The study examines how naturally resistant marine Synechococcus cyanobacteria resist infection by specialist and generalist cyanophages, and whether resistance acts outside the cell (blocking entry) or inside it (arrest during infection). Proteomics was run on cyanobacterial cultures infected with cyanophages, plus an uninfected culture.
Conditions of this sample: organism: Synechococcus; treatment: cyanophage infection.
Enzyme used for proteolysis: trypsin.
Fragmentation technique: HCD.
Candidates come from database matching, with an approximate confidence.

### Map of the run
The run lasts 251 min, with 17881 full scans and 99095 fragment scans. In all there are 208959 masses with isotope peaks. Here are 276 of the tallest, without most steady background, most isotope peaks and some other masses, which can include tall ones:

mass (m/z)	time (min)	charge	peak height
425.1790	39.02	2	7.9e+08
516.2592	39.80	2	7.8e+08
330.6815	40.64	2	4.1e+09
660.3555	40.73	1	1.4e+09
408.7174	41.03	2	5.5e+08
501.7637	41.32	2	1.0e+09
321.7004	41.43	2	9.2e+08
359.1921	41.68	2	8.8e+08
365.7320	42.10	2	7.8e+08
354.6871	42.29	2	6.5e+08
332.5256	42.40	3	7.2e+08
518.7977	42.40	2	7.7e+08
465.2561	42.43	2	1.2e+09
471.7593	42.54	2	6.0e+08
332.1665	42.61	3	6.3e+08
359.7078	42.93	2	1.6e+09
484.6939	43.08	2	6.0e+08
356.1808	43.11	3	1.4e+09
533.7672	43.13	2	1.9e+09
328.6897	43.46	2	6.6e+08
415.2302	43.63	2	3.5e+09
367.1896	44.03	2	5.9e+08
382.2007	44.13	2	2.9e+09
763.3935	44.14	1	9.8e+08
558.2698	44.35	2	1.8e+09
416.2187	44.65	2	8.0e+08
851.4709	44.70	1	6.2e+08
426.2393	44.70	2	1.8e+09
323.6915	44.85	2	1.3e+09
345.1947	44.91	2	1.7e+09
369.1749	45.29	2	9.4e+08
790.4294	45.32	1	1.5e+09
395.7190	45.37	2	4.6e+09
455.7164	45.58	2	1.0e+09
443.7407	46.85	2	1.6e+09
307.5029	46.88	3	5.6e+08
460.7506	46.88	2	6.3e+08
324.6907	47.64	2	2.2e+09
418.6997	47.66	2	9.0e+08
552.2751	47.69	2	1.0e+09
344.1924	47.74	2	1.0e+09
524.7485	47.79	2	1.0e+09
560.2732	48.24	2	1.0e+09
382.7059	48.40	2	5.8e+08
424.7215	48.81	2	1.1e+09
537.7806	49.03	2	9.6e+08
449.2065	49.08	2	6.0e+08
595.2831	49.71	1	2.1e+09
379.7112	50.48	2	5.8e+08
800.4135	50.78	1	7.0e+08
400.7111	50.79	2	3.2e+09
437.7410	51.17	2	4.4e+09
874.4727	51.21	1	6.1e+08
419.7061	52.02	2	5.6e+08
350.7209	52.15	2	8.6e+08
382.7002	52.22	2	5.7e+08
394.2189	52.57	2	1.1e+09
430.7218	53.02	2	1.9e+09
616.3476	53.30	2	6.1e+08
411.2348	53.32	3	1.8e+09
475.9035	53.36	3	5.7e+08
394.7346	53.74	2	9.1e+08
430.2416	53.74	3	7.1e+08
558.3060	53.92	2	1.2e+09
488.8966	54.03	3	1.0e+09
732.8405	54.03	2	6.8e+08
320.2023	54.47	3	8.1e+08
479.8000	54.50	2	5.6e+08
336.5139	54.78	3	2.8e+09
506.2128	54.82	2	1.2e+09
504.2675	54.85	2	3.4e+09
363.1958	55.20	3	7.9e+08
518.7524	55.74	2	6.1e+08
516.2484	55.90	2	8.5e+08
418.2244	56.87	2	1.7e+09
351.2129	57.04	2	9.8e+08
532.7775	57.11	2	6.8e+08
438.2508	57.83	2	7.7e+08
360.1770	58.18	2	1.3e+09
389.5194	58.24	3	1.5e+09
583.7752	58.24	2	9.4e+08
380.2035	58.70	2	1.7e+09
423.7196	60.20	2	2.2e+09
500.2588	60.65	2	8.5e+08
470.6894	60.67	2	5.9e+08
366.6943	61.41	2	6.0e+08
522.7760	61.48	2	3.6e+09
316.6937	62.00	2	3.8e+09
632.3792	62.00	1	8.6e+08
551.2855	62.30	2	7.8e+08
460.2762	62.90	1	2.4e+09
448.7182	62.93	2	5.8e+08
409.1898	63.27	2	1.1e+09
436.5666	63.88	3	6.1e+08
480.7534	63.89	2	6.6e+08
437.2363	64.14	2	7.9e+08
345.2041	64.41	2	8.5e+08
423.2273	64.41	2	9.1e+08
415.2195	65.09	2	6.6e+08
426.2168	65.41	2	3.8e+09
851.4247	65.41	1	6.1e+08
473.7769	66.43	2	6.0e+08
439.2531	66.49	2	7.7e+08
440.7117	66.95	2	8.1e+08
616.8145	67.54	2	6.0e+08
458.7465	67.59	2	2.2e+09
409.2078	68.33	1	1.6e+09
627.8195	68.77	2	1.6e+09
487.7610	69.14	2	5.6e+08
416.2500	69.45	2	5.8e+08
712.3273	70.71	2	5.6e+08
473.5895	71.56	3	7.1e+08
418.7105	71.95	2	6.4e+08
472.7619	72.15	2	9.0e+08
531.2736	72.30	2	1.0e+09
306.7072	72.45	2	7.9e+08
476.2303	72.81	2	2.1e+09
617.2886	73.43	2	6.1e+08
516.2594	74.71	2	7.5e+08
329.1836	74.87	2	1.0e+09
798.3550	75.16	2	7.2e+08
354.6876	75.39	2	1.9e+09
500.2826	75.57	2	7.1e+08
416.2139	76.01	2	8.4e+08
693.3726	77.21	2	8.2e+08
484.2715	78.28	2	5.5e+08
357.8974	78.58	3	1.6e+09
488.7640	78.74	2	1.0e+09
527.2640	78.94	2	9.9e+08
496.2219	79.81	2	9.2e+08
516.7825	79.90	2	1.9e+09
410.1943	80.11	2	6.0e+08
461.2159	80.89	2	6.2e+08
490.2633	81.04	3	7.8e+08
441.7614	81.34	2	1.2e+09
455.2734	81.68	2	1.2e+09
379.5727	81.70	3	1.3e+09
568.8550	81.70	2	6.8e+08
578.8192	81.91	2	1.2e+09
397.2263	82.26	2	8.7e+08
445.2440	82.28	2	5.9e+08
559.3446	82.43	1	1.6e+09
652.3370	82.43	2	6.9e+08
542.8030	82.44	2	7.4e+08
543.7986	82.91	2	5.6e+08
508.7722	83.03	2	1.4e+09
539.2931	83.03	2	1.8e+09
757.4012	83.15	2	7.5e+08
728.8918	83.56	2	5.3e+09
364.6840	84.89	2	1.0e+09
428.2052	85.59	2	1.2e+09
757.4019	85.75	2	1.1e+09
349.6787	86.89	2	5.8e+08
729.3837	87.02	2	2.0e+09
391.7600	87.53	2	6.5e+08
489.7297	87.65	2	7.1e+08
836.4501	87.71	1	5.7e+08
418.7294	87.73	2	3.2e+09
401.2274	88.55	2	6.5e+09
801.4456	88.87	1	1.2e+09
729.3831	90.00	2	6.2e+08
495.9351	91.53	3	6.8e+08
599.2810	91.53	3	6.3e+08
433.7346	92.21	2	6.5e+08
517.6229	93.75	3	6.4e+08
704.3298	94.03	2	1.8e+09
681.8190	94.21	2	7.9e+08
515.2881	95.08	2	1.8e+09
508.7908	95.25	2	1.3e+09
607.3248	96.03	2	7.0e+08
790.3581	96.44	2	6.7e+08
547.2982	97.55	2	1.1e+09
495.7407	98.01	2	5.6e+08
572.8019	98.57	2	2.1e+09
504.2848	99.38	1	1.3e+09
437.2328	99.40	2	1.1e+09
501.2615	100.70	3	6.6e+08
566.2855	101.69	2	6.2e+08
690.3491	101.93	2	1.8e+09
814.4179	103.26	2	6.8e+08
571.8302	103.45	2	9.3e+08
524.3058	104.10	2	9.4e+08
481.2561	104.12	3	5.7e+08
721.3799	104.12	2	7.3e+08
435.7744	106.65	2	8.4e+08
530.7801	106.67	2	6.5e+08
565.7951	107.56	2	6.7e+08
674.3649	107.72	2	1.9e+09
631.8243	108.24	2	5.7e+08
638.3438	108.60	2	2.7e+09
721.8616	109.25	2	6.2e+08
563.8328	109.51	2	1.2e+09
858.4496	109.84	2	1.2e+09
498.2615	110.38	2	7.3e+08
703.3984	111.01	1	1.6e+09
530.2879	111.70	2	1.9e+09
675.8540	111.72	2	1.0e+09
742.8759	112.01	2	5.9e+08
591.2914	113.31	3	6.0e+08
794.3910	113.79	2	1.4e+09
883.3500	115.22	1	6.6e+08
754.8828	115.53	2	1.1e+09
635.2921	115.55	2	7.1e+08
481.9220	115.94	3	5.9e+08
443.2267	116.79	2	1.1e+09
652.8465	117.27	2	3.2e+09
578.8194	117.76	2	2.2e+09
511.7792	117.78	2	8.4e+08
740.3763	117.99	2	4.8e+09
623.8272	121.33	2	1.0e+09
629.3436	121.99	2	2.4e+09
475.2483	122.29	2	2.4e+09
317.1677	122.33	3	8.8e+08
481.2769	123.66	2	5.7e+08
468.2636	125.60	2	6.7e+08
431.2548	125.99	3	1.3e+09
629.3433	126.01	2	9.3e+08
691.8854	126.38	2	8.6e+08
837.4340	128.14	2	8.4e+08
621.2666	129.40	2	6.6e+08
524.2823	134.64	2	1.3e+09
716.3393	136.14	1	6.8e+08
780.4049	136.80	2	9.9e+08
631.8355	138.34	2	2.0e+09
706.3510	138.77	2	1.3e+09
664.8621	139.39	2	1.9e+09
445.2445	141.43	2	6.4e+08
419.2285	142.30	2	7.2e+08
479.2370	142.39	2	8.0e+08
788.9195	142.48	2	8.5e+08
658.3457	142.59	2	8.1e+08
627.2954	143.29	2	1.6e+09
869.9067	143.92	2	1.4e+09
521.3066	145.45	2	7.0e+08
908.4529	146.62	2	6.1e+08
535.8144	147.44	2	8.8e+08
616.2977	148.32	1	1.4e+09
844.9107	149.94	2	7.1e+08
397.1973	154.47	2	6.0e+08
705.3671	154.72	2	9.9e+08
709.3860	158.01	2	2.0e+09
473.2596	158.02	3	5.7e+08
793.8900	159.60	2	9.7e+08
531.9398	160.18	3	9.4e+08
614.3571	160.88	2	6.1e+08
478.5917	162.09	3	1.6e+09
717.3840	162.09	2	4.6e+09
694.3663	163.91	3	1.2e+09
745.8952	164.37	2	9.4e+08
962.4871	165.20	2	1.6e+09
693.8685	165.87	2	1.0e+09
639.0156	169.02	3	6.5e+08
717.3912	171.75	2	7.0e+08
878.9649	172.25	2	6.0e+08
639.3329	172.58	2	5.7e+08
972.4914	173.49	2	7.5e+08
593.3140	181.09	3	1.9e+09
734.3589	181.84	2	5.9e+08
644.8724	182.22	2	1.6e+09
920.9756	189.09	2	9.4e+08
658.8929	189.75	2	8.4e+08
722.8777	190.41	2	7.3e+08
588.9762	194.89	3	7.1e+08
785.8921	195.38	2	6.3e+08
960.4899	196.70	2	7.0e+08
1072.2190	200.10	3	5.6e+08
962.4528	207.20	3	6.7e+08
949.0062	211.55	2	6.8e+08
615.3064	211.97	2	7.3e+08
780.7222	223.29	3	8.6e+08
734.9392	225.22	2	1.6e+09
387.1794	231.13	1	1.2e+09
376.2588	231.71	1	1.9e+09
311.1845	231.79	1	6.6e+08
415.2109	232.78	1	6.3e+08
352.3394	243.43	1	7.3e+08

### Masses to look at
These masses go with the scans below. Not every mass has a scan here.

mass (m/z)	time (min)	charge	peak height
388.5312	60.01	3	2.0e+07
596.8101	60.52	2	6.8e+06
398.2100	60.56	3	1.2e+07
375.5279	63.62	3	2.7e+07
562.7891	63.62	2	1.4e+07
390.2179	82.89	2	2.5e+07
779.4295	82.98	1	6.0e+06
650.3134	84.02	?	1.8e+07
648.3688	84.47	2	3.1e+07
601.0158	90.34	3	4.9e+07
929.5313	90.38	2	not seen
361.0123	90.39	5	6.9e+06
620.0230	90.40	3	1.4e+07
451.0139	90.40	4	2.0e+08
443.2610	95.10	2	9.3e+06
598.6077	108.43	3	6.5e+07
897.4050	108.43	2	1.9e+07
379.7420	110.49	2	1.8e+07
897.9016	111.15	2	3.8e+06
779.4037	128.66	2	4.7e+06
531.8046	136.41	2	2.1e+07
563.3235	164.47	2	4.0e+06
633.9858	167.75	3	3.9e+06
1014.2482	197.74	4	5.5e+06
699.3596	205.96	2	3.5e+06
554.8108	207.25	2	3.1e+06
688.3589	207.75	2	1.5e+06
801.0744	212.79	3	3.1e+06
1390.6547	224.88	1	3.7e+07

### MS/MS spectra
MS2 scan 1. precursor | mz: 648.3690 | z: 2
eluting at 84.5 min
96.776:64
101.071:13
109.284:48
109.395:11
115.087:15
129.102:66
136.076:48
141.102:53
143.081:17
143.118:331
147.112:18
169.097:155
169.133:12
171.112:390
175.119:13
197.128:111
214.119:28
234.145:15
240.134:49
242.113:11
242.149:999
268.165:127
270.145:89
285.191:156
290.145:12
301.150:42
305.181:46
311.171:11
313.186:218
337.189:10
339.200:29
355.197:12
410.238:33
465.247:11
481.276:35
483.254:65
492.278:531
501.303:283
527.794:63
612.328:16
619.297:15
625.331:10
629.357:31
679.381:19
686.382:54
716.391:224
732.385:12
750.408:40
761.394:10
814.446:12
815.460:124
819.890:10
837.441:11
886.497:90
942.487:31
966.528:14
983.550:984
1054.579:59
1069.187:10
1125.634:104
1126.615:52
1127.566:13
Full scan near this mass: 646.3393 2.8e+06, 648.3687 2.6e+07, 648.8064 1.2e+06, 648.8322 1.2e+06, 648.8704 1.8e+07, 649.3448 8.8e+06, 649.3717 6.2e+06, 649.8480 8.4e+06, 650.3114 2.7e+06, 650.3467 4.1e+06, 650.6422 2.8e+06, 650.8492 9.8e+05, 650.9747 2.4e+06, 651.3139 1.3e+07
Peak annotations: 147.112 y1 +K; 234.145 y2 +S; 305.181 y3 +A; 501.303 y5 +PV; 629.357 y6 +Q; 716.391 y7 +S; 815.460 y8 +V; 886.497 y9 +A; 983.550 y10 +P; 492.278 y10^2; 1054.579 y11 +A; 527.794 y11^2; 171.112 b2 +AV; 242.149 b3 +A; 313.186 b4 +A; 410.238 b5 +P; 481.276 b6 +A; 129.102 y1-H2O; 612.328 y6-NH3; 966.528 y10-NH3; 143.118 a2; 285.191 a4; 115.087 int(AA-CO); 141.102 int(AP-CO); 143.081 int(AA); 169.097 int(AP); 169.133 int(PV-CO); 197.128 int(PV); 240.134 int(AAP); 268.165 int(PAV); 311.171 int(AAPA); 339.200 int(VAAP); 355.197 int(PAVS); 483.254 int(PAVSQ); 101.071 imm(Q)
Top candidate: AVAAPAVSQPVASK
Estimated probability: 0.99

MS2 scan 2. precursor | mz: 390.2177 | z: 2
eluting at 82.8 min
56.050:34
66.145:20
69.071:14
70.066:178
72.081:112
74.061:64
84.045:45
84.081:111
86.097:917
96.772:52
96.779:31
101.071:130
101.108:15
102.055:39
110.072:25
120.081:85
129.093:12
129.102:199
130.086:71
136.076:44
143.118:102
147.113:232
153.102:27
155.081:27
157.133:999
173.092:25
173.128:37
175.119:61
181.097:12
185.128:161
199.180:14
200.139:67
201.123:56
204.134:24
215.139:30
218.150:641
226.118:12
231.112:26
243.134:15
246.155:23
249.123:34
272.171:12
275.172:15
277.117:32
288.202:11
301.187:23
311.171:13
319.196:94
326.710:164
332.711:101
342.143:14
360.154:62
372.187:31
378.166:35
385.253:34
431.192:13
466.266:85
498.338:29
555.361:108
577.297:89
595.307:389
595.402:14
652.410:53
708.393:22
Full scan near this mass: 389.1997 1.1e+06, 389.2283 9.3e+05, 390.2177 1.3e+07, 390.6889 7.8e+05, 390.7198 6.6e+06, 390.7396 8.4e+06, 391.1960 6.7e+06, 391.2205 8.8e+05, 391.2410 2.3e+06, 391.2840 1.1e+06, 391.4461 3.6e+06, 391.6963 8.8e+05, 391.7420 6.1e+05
Peak annotations: 147.113 y1 +K; 218.150 y2 +A; 319.196 y3 +T; 466.266 y4 +F; 595.307 y5 +E; 708.393 y6 +I; 185.128 b2 +AI; 129.102 y1-H2O; 130.086 y1-NH3; 200.139 y2-H2O; 201.123 y2-NH3; 301.187 y3-H2O; 577.297 y5-H2O; 157.133 a2; 155.081 int(TA-H2O); 173.092 int(TA); 215.139 int(IE-CO); 231.112 int(FT-H2O); 243.134 int(IE); 249.123 int(FT); 277.117 int(EF); 360.154 int(EFT-H2O); 378.166 int(EFT); 74.061 imm(T); 84.045 imm(E-H2O); 84.081 imm(K-NH3); 86.097 imm(L/I); 101.108 imm(K); 102.055 imm(E); 120.081 imm(F)
Top candidate: AIEFTAK
Estimated probability: 0.99

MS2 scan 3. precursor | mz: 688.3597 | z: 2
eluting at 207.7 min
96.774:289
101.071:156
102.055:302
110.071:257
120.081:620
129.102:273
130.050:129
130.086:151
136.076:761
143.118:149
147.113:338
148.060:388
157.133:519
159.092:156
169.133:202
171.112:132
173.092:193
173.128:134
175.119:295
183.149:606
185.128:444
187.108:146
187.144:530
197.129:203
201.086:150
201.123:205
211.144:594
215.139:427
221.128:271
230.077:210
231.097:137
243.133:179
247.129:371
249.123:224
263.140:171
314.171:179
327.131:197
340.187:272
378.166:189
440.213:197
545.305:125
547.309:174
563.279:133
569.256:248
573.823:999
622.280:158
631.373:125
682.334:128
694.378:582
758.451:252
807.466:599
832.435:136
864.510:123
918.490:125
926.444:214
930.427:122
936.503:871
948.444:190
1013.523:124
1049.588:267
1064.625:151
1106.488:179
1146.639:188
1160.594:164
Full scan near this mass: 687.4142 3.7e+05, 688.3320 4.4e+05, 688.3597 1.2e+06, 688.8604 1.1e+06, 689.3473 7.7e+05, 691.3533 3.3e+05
Peak annotations: 147.113 y1 +K; 547.309 y5; 694.378 y6 +F; 807.466 y7 +L; 936.503 y8 +E; 1049.588 y9 +L; 1146.639 y10 +P; 573.823 y10^2; 230.077 b3 +GGD; 327.131 b4 +P; 440.213 b5 +L; 569.256 b6 +E; 682.334 b7 +L; 129.102 y1-H2O; 130.086 y1-NH3; 918.490 y8-H2O; 340.187 int(PLE); 378.166 int(FET); 102.055 imm(E); 120.081 imm(F)
Top candidate: GGDPLELFETAVK
Estimated probability: 0.99

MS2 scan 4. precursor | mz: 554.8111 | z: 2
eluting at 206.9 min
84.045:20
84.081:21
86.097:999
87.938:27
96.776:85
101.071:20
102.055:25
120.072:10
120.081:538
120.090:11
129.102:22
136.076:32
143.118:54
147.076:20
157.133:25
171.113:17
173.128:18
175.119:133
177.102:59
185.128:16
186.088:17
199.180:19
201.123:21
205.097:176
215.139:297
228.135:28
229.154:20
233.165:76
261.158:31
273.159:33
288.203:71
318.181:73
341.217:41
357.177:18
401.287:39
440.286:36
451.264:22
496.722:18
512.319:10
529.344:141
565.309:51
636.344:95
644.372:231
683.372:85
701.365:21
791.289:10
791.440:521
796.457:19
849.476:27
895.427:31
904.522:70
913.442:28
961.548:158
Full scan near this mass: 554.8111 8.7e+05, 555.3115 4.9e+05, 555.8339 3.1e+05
Peak annotations: 175.119 y1 +R; 288.203 y2 +I; 401.287 y3 +L; 529.344 y4 +Q; 644.372 y5 +D; 791.440 y6 +F; 904.522 y7 +I; 961.548 y8 +G; 205.097 b2 +FG; 318.181 b3 +I; 512.319 y4-NH3; 177.102 a2; 143.118 int(GI-CO); 171.113 int(GI); 233.165 int(IF-CO); 261.158 int(IF); 357.177 int(DQL); 84.045 imm(Q-NH3); 86.097 imm(L/I); 101.071 imm(Q); 120.081 imm(F)
Top candidate: FGIFDQLIR
Estimated probability: 0.99

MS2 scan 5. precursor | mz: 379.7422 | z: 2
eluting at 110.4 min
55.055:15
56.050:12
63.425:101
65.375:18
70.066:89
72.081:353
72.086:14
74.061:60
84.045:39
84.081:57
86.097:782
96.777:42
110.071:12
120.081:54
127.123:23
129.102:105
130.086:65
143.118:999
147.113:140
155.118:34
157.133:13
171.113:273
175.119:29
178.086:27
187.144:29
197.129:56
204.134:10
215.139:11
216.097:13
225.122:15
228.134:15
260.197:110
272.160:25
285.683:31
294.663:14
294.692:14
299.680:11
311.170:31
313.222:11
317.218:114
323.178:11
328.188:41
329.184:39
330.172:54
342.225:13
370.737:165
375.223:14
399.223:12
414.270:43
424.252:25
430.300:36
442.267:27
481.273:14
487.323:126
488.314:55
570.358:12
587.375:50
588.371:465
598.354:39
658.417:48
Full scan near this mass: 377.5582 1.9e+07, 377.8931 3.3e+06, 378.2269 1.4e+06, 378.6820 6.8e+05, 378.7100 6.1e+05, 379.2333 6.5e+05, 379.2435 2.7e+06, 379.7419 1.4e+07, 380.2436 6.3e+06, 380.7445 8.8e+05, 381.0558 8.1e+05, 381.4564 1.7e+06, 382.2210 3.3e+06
Peak annotations: 147.113 y1 +K; 204.134 y2 +G; 317.218 y3 +L; 430.300 y4 +L; 216.097 b2 +[+57.0215]-SA; 329.184 b3 +L; 442.267 b4 +L; 129.102 y1-H2O; 130.086 y1-NH3; 311.170 b3-H2O; 424.252 b4-H2O; 414.270 a4; 370.737 precursor-H2O^2; 84.081 imm(K-NH3); 86.097 imm(L/I)
Top candidate: [+57.0215]-SALLLGK
Estimated probability: 0.25
Runners-up: IAKELGK (prob. 0.15)
Another sequence also explains some of the peaks.

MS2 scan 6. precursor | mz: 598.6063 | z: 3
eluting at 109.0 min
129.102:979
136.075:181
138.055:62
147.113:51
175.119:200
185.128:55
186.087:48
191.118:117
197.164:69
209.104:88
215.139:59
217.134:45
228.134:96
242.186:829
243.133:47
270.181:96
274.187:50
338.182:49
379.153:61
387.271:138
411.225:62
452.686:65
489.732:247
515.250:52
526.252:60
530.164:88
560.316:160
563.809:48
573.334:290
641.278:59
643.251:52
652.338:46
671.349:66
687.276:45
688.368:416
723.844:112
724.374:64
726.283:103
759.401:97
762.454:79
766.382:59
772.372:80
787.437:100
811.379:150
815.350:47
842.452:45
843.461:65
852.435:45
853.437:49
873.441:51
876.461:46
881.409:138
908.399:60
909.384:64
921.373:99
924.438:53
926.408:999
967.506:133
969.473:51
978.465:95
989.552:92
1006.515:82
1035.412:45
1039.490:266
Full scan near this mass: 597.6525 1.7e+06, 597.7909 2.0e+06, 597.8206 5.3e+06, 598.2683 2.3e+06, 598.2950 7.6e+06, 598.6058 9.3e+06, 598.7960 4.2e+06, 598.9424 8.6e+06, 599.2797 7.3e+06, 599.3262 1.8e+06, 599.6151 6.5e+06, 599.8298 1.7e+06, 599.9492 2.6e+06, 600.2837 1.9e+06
Peak annotations: 175.119 y1 +R; 274.187 y2 +V; 387.271 y3 +L; 573.334 y5 +GE; 688.368 y6 +D; 759.401 y7 +A; 873.441 y8 +N; 687.276 b6; 921.373 b8 +YA; 1035.412 b9 +N; 191.118 a2; 136.075 imm(Y)
Top candidate: FADSHEYANADGELVR
Estimated probability: 0.99

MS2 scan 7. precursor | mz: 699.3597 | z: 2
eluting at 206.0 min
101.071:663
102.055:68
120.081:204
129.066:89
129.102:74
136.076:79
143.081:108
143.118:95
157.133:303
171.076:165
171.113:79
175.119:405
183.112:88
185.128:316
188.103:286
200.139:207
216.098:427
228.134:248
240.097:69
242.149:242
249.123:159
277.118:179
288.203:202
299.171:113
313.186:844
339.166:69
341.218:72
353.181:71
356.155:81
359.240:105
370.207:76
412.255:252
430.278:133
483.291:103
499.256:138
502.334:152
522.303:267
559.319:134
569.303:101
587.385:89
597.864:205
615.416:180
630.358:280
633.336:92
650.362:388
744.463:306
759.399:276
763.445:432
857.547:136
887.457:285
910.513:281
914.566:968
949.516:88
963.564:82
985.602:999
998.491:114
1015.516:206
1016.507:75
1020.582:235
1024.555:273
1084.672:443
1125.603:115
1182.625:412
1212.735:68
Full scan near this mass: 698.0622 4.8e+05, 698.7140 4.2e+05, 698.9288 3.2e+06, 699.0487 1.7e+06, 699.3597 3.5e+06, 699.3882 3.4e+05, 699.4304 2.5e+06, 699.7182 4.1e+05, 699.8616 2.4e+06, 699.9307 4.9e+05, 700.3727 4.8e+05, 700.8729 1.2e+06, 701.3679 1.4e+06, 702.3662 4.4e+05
Peak annotations: 175.119 y1 +R; 288.203 y2 +L; 522.303 y4 +SF; 650.362 y5 +Q; 763.445 y6 +L; 910.513 y7 +F; 1024.555 y8 +N; 1125.603 y9 +T; 1182.625 y10 +G; 216.098 b2 +NT; 633.336 y5-NH3; 356.155 b4-H2O; 188.103 a2; 101.071 imm(Q); 120.081 imm(F)
Top candidate: NTGTNFLQSFLR
Estimated probability: 0.99
Further peaks fit a co-eluting peptide: ALQVAGLEITLIR, 2+, precursor 698.93. Ions: 185.128 b2; 313.186 b3; 412.255 b4; 483.291 b5; 502.334 y4; 615.416 y5; 744.463 y6; 857.547 y7; 914.566 y8; 985.602 y9; 1084.672 y10; 1212.735 y11

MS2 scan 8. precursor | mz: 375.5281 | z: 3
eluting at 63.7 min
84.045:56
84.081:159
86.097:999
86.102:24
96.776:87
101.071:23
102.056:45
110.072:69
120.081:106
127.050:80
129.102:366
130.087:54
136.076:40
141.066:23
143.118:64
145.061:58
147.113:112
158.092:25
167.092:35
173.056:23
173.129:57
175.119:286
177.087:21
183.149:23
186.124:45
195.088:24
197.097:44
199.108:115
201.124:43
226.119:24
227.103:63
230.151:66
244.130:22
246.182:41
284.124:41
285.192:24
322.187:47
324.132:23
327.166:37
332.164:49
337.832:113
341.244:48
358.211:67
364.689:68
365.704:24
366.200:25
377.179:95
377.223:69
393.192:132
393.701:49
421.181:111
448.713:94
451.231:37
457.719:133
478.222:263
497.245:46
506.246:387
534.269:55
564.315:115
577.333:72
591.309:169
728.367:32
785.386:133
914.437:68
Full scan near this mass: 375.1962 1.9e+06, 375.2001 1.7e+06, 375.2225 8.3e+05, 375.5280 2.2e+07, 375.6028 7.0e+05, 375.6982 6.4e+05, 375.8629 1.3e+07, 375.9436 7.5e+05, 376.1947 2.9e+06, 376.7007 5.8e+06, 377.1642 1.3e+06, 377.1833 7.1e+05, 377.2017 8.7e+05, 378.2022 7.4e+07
Peak annotations: 175.119 y1 +R; 377.179 y3 +SD; 478.222 y4 +T; 591.309 y5 +L; 728.367 y6 +H; 364.689 y6^2; 785.386 y7 +G; 393.192 y7^2; 914.437 y8 +E; 457.719 y8^2; 506.246 y9^2 +P; 337.832 y9^3; 534.269 b5; 158.092 y1-NH3; 448.713 y8-H2O^2; 497.245 y9-H2O^2; 365.704 b7-H2O^2; 183.149 a2; 167.092 int(GH-CO); 195.088 int(GH); 199.108 int(PE-CO); 227.103 int(PE); 284.124 int(PEG); 324.132 int(EGH); 421.181 int(PEGH); 84.045 imm(E-H2O); 86.097 imm(L/I); 102.056 imm(E); 110.072 imm(H)
Top candidate: LPEGHLTSDR
Estimated probability: 0.99

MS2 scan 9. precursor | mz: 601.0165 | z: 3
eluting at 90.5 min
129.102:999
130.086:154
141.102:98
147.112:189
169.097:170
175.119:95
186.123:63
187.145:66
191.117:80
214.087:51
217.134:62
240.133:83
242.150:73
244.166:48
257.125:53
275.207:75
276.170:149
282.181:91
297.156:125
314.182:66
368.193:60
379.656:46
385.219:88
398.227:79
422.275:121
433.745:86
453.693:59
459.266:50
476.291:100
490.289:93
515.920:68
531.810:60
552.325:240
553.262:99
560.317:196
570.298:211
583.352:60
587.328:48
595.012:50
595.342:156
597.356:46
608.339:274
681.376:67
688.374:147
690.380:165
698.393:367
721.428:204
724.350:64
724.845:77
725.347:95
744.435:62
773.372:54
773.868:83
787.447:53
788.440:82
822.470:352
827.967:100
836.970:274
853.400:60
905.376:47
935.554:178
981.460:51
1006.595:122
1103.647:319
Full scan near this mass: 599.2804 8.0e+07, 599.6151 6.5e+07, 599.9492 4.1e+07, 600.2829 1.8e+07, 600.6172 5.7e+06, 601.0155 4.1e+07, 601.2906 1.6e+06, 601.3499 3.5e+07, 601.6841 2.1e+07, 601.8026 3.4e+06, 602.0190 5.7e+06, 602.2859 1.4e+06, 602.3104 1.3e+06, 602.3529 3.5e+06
Peak annotations: 147.112 y1 +K; 275.207 y2 +K; 422.275 y3 +F; 608.339 y5 +GE; 721.428 y6 +I; 822.470 y7 +T; 935.554 y8 +L; 1006.595 y9 +A; 1103.647 y10 +P; 552.325 y10^2; 744.435 y14^2; 836.970 y16^2 +GQ; 186.123 b2 +KG; 314.182 b3 +Q; 385.219 b4 +A; 570.298 b6 +GQ; 698.393 b7 +K; 398.227 b8^2 +P; 433.745 b9^2 +A; 490.289 b10^2 +L; 597.356 b12^2 +TI; 690.380 b14^2 +GE; 827.967 b16^2 +FK; 129.102 y1-H2O; 130.086 y1-NH3; 169.097 b2-NH3; 297.156 b3-NH3; 368.193 b4-NH3; 531.810 b11-H2O^2; 595.012 precursor-H2O^3; 595.342 precursor-NH3^3; 257.125 int(GQA); 276.170 int(FK); 282.181 int(PAL)
Top candidate: KGQAGQKPALTIGEFKK
Estimated probability: 0.99

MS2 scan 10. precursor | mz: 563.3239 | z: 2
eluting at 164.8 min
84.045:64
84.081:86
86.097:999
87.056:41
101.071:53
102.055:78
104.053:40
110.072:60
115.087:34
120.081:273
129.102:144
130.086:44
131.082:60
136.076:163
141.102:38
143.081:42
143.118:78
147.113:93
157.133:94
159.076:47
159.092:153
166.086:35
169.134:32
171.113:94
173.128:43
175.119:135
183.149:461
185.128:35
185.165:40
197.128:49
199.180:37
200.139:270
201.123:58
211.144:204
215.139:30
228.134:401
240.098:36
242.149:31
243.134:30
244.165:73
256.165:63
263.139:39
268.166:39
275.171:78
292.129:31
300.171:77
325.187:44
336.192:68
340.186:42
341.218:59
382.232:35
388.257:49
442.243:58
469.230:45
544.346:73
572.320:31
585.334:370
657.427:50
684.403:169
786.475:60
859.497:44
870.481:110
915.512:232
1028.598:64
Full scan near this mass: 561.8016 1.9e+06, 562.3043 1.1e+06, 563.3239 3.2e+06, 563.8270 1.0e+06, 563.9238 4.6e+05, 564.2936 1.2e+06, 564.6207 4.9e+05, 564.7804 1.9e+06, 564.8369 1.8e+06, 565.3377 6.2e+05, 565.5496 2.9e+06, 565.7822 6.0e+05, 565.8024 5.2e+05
Peak annotations: 147.113 y1 +K; 275.171 y3 +GA; 388.257 y4 +I; 244.165 y5^2 +V; 544.346 y6 +G; 657.427 y7 +I; 786.475 y8 +E; 915.512 y9 +E; 1028.598 y10 +I; 211.144 b2 +PI; 340.186 b3 +E; 469.230 b4 +E; 129.102 y1-H2O; 130.086 y1-NH3; 200.139 y2-H2O; 201.123 y2-NH3; 183.149 a2; 242.149 int(IGA); 341.218 int(VIGA); 84.045 imm(E-H2O); 84.081 imm(K-NH3); 86.097 imm(L/I); 102.055 imm(E)
Top candidate: PIEEIGVIGAK
Estimated probability: 0.90

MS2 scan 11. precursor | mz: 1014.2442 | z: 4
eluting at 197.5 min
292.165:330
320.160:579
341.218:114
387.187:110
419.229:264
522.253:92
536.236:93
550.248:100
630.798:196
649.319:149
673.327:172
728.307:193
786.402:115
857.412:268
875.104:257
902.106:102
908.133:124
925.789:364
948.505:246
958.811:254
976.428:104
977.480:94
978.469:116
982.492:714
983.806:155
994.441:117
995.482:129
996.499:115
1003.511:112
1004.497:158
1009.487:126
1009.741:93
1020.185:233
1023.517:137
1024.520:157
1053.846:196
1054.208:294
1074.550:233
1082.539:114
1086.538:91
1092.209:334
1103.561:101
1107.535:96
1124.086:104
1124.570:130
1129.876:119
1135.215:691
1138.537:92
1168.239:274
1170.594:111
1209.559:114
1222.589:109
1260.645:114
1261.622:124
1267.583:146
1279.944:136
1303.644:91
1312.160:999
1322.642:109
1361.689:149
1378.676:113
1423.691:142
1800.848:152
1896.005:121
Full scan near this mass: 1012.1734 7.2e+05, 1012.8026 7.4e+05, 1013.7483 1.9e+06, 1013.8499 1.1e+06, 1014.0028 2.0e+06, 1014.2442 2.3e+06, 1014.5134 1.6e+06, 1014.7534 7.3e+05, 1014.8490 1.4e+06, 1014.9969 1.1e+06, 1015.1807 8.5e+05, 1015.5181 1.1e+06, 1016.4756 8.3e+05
Peak annotations: 630.798 y12^2; 857.412 y16^2; 1261.622 y34^3; 387.187 b4; 550.248 b5 +Y; 649.319 b6 +V; 994.441 b9 +EDT; 1107.535 b10 +I; 976.428 b9-H2O; 522.253 a5; 1009.741 precursor-H2O^4
Top candidate: LTGDYVEDTIAVAH[+15.9949]NLREVIDLPQDAANRGEAESEAR
Estimated probability: 0.30

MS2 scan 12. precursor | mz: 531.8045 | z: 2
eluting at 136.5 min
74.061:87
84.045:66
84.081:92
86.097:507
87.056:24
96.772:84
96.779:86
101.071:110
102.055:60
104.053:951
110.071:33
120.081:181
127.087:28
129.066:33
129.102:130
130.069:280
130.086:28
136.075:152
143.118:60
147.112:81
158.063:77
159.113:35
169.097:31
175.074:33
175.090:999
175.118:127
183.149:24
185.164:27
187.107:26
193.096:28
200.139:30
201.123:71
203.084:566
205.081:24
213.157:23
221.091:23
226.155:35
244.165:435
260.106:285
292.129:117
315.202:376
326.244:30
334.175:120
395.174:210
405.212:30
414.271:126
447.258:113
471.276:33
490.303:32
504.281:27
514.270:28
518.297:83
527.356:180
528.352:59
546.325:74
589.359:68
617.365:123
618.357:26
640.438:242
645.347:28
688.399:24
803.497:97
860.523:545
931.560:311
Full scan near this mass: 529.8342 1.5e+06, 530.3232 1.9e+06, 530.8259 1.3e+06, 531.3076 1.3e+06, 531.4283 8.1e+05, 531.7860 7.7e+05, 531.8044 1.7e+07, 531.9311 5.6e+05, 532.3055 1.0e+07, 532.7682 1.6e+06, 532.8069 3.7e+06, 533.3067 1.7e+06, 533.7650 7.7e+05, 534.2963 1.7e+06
Peak annotations: 147.112 y1 +K; 244.165 y2 +P; 315.202 y3 +A; 414.271 y4 +V; 527.356 y5 +L; 640.438 y6 +I; 803.497 y7 +Y; 860.523 y8 +G; 931.560 y9 +A; 203.084 b2 +MA; 260.106 b3 +G; 129.102 y1-H2O; 130.086 y1-NH3; 226.155 y2-H2O; 175.090 a2; 101.071 int(AG-CO); 129.066 int(AG); 169.097 int(AP); 185.164 int(LV-CO); 193.096 int(GY-CO); 213.157 int(LV); 221.091 int(GY); 292.129 int(AGY); 326.244 int(ILV); 334.175 int(GYI); 405.212 int(AGYI); 447.258 int(GYIL); 84.081 imm(K-NH3); 86.097 imm(L/I); 104.053 imm(M); 136.075 imm(Y)
Top candidate: MAGYILVAPK
Estimated probability: 0.99

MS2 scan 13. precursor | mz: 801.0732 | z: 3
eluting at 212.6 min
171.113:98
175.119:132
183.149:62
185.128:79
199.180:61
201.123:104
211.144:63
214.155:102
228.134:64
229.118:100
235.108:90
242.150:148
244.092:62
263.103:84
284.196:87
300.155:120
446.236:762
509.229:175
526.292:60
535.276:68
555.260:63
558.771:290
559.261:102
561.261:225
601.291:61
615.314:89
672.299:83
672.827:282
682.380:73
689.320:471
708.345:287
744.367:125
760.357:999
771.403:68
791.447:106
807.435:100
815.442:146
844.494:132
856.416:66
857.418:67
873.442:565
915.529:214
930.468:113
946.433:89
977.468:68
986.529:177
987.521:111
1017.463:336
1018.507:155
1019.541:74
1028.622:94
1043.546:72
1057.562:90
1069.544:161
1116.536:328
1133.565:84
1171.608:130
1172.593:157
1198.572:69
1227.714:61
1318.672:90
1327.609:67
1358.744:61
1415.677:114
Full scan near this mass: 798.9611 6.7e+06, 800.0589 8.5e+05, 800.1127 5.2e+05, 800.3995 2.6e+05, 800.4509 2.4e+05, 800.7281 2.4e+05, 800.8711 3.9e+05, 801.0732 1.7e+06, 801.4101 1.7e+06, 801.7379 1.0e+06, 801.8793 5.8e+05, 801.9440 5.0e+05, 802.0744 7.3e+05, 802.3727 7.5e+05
Peak annotations: 175.119 y1 +R; 446.236 y4 +PSS; 561.261 y5 +D; 689.320 y6 +Q; 760.357 y7 +A; 873.442 y8 +L; 986.529 y9 +L; 1057.562 y10 +A; 1172.593 y11 +D; 744.367 b6; 946.433 b8 +SD; 1017.463 b9 +A; 1116.536 b10 +V; 558.771 b10^2; 615.314 b11^2 +L; 672.827 b12^2 +D; 1415.677 b13 +A; 708.345 b13^2; 672.299 y6-NH3; 856.416 y8-NH3; 1327.609 b12-NH3; 1018.507 b19-NH3^2; 171.113 int(AV); 185.128 int(AL); 201.123 int(LD-CO); 228.134 int(QV); 229.118 int(LD); 244.092 int(DQ); 284.196 int(AVL); 300.155 int(LDA); 857.418 y8-NH3 iso1
Top candidate: KIC[+57.0215]DQVSDAVLDALLAQDPSSR
Estimated probability: 0.99

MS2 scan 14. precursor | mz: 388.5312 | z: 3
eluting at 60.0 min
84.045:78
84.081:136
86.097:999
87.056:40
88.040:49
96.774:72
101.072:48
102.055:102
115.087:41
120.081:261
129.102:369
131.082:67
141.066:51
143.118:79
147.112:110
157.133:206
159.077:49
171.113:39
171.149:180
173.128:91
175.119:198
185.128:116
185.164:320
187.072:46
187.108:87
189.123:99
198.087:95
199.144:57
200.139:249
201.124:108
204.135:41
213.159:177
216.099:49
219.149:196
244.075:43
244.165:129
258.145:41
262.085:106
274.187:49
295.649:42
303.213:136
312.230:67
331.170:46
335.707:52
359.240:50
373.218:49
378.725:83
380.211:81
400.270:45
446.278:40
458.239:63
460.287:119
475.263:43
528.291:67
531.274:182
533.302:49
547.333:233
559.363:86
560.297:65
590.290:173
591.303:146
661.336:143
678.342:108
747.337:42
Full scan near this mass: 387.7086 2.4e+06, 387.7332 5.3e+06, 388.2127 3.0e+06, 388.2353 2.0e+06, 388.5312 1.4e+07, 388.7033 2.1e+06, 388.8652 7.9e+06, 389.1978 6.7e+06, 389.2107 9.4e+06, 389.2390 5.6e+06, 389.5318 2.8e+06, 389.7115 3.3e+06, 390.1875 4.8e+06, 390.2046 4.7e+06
Peak annotations: no ion series assigned
Top candidate: unassigned

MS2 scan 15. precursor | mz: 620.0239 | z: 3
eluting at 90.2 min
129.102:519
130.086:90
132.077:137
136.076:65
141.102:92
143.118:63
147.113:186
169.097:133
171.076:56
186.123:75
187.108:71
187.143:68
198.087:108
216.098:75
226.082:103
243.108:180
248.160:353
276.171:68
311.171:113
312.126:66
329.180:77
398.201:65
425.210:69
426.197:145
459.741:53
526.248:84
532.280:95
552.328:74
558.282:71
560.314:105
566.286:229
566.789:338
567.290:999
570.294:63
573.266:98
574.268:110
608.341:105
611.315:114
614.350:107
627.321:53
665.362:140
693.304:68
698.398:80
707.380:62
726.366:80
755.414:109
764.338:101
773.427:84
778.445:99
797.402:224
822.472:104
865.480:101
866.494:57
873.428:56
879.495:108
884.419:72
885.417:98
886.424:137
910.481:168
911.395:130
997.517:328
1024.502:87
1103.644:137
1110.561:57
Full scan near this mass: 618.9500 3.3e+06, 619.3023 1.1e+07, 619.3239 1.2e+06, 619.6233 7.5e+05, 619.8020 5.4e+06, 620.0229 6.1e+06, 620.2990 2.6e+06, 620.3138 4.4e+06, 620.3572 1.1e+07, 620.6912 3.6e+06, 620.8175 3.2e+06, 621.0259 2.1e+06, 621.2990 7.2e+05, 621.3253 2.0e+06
Peak annotations: 147.113 y1 +K; 608.341 y5; 822.472 y7 +TI; 1103.644 y10 +PAL; 552.328 y10^2; 865.480 y16^2; 186.123 b2 +KG; 570.294 b6; 755.414 b7 +K[+57.0215]; 129.102 y1-H2O; 130.086 y1-NH3; 169.097 b2-NH3; 425.210 b5-NH3; 560.314 b11-H2O^2; 614.350 precursor-NH3^3
Top candidate: KGQAGQK[+57.0215]PALTIGEFKK
Estimated probability: 0.35
Runners-up: K[+57.0215]GQAGQKPALTIGEFKK (prob. 0.15); KGQAGQKPALTIGEFK[+57.0215]K (prob. 0.15); KGQAGQKPALTIGE[+57.0215]FKK (prob. 0.05)
These differ only in where the modification sits.

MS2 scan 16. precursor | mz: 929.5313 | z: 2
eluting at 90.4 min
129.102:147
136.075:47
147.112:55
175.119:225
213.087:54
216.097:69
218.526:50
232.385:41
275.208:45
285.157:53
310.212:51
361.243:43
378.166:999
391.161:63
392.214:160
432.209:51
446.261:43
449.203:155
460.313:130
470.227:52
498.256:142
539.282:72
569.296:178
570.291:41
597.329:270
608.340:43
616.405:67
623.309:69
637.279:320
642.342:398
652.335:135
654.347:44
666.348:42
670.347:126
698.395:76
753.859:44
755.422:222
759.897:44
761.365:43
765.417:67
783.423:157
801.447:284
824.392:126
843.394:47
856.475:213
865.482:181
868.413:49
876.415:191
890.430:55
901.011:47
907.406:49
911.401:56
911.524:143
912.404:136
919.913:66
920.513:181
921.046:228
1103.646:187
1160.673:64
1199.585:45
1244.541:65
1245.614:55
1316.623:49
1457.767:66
Peak annotations: 147.112 y1 +K; 275.208 y2 +K; 608.340 y5 +GEF; 1103.646 y10; 865.482 y16^2; 755.422 b7; 856.475 b16^2; 129.102 y1-H2O; 783.423 b15-H2O^2
Top candidate: KGQAGQK[+57.0215]PALTIGEFKK
Estimated probability: 0.35

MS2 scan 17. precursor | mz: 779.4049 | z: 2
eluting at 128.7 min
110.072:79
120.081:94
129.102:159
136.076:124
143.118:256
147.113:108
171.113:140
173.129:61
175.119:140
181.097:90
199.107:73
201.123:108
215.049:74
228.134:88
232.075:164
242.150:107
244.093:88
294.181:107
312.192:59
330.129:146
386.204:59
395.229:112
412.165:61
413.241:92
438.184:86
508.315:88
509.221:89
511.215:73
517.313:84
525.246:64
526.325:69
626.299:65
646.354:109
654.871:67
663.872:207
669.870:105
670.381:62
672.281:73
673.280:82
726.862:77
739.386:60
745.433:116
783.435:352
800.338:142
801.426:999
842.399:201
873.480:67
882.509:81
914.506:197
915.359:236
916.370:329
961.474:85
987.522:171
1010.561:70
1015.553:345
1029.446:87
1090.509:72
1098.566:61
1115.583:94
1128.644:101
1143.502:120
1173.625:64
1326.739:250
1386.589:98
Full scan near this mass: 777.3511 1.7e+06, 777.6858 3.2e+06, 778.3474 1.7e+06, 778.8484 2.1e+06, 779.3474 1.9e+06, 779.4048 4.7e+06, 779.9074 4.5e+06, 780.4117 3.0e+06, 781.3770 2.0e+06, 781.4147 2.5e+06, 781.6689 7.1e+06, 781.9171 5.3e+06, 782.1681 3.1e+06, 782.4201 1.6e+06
Peak annotations: 175.119 y1 +R; 801.426 y8; 914.506 y9 +L; 1015.553 y10 +T; 1128.644 y11 +L; 1326.739 y13 +PT; 663.872 y13^2; 232.075 b2 +AC[+57.0215]; 654.871 y13-H2O^2; 412.165 b4-H2O; 525.246 b5-H2O; 626.299 b6-H2O; 739.386 b7-H2O; 294.181 int(PTL-H2O); 312.192 int(PTL); 386.204 int(QTGV); 413.241 int(PTLT); 526.325 int(PTLTL)
Top candidate: AC[+57.0215]PTLTLPSGQTGVR
Estimated probability: 0.90

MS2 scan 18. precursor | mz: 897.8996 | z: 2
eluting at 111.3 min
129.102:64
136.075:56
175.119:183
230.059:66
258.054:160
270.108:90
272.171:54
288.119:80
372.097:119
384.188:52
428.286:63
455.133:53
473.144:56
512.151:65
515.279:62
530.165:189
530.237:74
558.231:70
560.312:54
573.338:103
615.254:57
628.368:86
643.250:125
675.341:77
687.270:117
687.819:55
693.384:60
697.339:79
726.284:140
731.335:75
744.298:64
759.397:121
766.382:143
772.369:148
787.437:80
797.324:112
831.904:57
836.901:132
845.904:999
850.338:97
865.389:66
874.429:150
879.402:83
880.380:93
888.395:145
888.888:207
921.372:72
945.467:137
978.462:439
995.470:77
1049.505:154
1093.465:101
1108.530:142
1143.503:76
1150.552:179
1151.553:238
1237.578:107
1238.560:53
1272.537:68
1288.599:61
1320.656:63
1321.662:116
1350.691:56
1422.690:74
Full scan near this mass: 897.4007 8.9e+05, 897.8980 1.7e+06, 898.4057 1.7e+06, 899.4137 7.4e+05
Compared with scan 6, the neutral mass is about 0.99 Da heavier. Recurring here: scan 6's b6, b8, y1, y5 and y7. Moved by the same mass: that scan's y8 to 874.429.
Peak annotations: 175.119 y1 +R; 573.338 y5; 759.397 y7 +AD; 874.429 y8 +N[+0.9840]; 945.467 y9 +A; 1108.530 y10 +Y; 1237.578 y11 +E; 687.819 y12^2 +H; 731.335 y13^2 +S; 558.231 b5; 687.270 b6 +E; 850.338 b7 +Y; 921.372 b8 +A; 530.237 a5; 888.888 precursor-H2O^2; 136.075 imm(Y)
Top candidate: FADSHEYAN[+0.9840]ADGELVR
Estimated probability: 0.99

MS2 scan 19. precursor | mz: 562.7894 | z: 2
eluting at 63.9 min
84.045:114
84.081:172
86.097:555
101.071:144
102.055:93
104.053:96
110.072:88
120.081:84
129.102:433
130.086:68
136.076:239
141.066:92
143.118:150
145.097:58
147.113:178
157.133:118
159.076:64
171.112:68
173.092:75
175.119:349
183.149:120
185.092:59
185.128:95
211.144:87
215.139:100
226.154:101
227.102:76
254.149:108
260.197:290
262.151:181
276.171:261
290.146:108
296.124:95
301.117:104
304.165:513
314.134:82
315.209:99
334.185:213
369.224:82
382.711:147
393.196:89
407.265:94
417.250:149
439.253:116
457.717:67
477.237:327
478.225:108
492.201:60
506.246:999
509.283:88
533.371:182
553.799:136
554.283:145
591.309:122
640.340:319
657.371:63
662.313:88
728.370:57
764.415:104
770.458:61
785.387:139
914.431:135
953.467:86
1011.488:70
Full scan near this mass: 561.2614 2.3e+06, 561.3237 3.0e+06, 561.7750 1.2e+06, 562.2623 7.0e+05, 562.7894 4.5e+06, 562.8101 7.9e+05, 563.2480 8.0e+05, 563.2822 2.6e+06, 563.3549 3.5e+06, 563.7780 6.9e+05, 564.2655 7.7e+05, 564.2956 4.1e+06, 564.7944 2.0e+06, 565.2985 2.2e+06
Same neutral mass as scan 8, at another charge and at about the same time. Recurring here: that scan's y4, y5, y6, y7, y7^2, y8, y8^2 and y9^2.
Peak annotations: 175.119 y1 +R; 290.146 y2 +D; 478.225 y4 +TS; 591.309 y5 +L; 728.370 y6 +H; 785.387 y7 +G; 393.196 y7^2; 914.431 y8 +E; 457.717 y8^2; 1011.488 y9 +P; 506.246 y9^2; 211.144 b2 +LP; 183.149 a2; 84.045 imm(E-H2O); 86.097 imm(L/I); 102.055 imm(E); 110.072 imm(H)
Top candidate: LPEGHLTSDR
Estimated probability: 0.99

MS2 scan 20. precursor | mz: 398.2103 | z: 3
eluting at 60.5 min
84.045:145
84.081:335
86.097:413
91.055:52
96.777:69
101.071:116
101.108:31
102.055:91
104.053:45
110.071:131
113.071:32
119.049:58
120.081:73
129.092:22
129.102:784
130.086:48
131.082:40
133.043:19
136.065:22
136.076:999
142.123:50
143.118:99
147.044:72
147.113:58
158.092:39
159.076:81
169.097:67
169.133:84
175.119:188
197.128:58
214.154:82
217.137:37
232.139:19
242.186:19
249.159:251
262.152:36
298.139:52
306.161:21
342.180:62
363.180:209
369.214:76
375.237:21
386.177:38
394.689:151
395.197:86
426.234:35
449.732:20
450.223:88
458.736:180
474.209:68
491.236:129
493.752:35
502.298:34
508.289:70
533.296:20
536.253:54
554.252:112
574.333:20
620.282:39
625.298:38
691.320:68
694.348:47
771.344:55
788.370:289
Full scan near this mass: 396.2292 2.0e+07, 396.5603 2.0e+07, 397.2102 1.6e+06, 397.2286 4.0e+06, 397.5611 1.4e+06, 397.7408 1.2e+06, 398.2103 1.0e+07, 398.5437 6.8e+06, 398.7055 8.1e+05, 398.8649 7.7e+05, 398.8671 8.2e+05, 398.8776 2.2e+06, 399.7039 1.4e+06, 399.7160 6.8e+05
Peak annotations: 175.119 y1 +R; 306.161 y2 +M; 363.180 y3 +G; 491.236 y4 +Q; 620.282 y5 +E; 691.320 y6 +A; 788.370 y7 +P; 394.689 y7^2; 458.736 y8^2 +K; 502.298 b4; 158.092 y1-NH3; 474.209 y4-NH3; 771.344 y7-NH3; 386.177 y7-NH3^2; 449.732 y8-H2O^2; 450.223 y8-NH3^2; 249.159 a2; 169.097 int(PA); 242.186 int(IK); 298.139 int(PAE); 426.234 int(KPAE); 84.045 imm(E-H2O); 84.081 imm(K-NH3); 86.097 imm(L/I); 101.071 imm(Q); 101.108 imm(K); 102.055 imm(E); 104.053 imm(M); 136.076 imm(Y)
Top candidate: YIKPAEQGMR
Estimated probability: 0.99

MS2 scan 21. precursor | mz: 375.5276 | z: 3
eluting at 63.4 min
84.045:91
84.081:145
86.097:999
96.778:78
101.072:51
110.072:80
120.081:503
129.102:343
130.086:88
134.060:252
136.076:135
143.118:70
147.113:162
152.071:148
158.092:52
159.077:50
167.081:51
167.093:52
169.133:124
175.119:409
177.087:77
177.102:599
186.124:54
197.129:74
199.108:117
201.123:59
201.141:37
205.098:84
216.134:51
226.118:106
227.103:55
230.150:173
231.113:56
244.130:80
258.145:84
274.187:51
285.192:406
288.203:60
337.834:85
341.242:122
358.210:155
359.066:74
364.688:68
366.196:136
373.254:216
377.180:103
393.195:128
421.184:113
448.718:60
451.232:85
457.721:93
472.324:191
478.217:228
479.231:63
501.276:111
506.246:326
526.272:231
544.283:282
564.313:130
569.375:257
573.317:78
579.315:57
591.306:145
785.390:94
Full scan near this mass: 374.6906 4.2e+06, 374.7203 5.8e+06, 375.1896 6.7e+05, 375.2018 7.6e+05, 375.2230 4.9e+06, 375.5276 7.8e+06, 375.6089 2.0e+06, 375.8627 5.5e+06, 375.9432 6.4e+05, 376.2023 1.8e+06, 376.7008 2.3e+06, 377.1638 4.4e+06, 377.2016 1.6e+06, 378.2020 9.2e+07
Same precursor as scan 8 and at about the same time. Recurring here: that scan's y4, y5, y6^2, y7, y7^2, y8^2, y9^2 and y9^3.
Peak annotations: 175.119 y1 +R; 377.180 y3 +SD; 478.217 y4 +T; 591.306 y5 +L; 364.688 y6^2 +H; 785.390 y7 +G; 393.195 y7^2; 457.721 y8^2 +E; 506.246 y9^2 +P; 337.834 y9^3; 158.092 y1-NH3; 448.718 y8-H2O^2; 421.184 int(PEGH); 84.045 imm(E-H2O); 86.097 imm(L/I); 110.072 imm(H)
Top candidate: LPEGHLTSDR
Estimated probability: 0.99

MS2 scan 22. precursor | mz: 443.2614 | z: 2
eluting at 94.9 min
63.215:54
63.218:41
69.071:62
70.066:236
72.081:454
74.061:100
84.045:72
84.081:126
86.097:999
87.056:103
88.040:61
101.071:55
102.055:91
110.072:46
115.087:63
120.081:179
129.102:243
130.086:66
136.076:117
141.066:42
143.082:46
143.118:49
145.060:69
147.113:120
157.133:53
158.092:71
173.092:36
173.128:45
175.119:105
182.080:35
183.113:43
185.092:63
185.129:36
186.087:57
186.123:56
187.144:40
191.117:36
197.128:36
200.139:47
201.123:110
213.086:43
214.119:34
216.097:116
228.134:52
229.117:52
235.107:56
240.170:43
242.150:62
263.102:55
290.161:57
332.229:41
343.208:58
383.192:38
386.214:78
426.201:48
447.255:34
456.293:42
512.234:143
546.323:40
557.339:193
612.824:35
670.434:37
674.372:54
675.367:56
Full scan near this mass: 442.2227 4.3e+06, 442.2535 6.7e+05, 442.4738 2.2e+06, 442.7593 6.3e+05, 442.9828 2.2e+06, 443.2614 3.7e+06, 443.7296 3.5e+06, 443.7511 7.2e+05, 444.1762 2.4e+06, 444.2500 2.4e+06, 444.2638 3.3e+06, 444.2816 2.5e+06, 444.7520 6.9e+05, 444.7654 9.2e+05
Peak annotations: 175.119 y1 +R; 343.208 y3 +PA; 456.293 y4 +L; 557.339 y5 +T; 145.060 b2 +SG; 216.097 b3 +A; 158.092 y1-NH3; 242.150 int(GAI); 70.066 imm(P); 74.061 imm(T); 86.097 imm(L/I)
Top candidate: SGAITLPAR
Estimated probability: 0.85

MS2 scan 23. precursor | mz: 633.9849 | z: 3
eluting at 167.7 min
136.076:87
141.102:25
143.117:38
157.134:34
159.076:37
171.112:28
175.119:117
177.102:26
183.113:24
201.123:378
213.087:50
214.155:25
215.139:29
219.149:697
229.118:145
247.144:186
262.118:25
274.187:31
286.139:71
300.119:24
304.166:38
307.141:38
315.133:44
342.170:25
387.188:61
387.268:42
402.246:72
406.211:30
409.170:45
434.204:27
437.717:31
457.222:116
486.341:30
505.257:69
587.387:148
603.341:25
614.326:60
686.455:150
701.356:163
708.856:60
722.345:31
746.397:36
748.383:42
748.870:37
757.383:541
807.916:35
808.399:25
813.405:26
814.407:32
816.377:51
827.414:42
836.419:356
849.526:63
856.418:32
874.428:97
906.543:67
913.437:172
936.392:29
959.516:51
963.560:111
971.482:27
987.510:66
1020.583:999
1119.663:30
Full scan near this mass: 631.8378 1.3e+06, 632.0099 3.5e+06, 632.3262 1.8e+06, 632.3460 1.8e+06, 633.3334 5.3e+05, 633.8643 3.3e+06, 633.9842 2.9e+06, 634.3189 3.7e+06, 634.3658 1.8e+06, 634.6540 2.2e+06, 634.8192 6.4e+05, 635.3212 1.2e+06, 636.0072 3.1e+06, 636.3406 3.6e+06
Peak annotations: no ion series assigned
Top candidate: none found

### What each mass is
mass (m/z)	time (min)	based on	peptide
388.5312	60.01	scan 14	unlabelled
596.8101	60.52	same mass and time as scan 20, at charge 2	YIKPAEQGMR
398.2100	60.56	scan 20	YIKPAEQGMR
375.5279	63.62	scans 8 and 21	LPEGHLTSDR
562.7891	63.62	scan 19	LPEGHLTSDR
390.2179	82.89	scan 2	AIEFTAK
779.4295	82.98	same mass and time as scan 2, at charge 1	AIEFTAK
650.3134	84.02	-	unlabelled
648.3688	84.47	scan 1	AVAAPAVSQPVASK
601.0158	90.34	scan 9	KGQAGQKPALTIGEFKK
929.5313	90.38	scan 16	KGQAGQK[+57.0215]PALTIGEFKK (only a guess)
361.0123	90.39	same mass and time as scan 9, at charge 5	KGQAGQKPALTIGEFKK
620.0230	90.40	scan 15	KGQAGQK[+57.0215]PALTIGEFKK (only a guess)
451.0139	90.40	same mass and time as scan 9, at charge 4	KGQAGQKPALTIGEFKK
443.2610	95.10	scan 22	SGAITLPAR
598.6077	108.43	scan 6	FADSHEYANADGELVR
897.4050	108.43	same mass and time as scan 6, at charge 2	FADSHEYANADGELVR
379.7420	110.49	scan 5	[+57.0215]-SALLLGK (only a guess)
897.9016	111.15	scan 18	FADSHEYAN[+0.9840]ADGELVR
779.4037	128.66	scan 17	AC[+57.0215]PTLTLPSGQTGVR
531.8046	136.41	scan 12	MAGYILVAPK
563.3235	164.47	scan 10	PIEEIGVIGAK
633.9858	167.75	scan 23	unlabelled
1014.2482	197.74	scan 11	LTGDYVEDTIAVAH[+15.9949]NLREVIDLPQDAANRGEAESEAR (only a guess)
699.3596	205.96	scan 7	NTGTNFLQSFLR
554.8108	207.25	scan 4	FGIFDQLIR
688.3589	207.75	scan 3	GGDPLELFETAVK
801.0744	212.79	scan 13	KIC[+57.0215]DQVSDAVLDALLAQDPSSR
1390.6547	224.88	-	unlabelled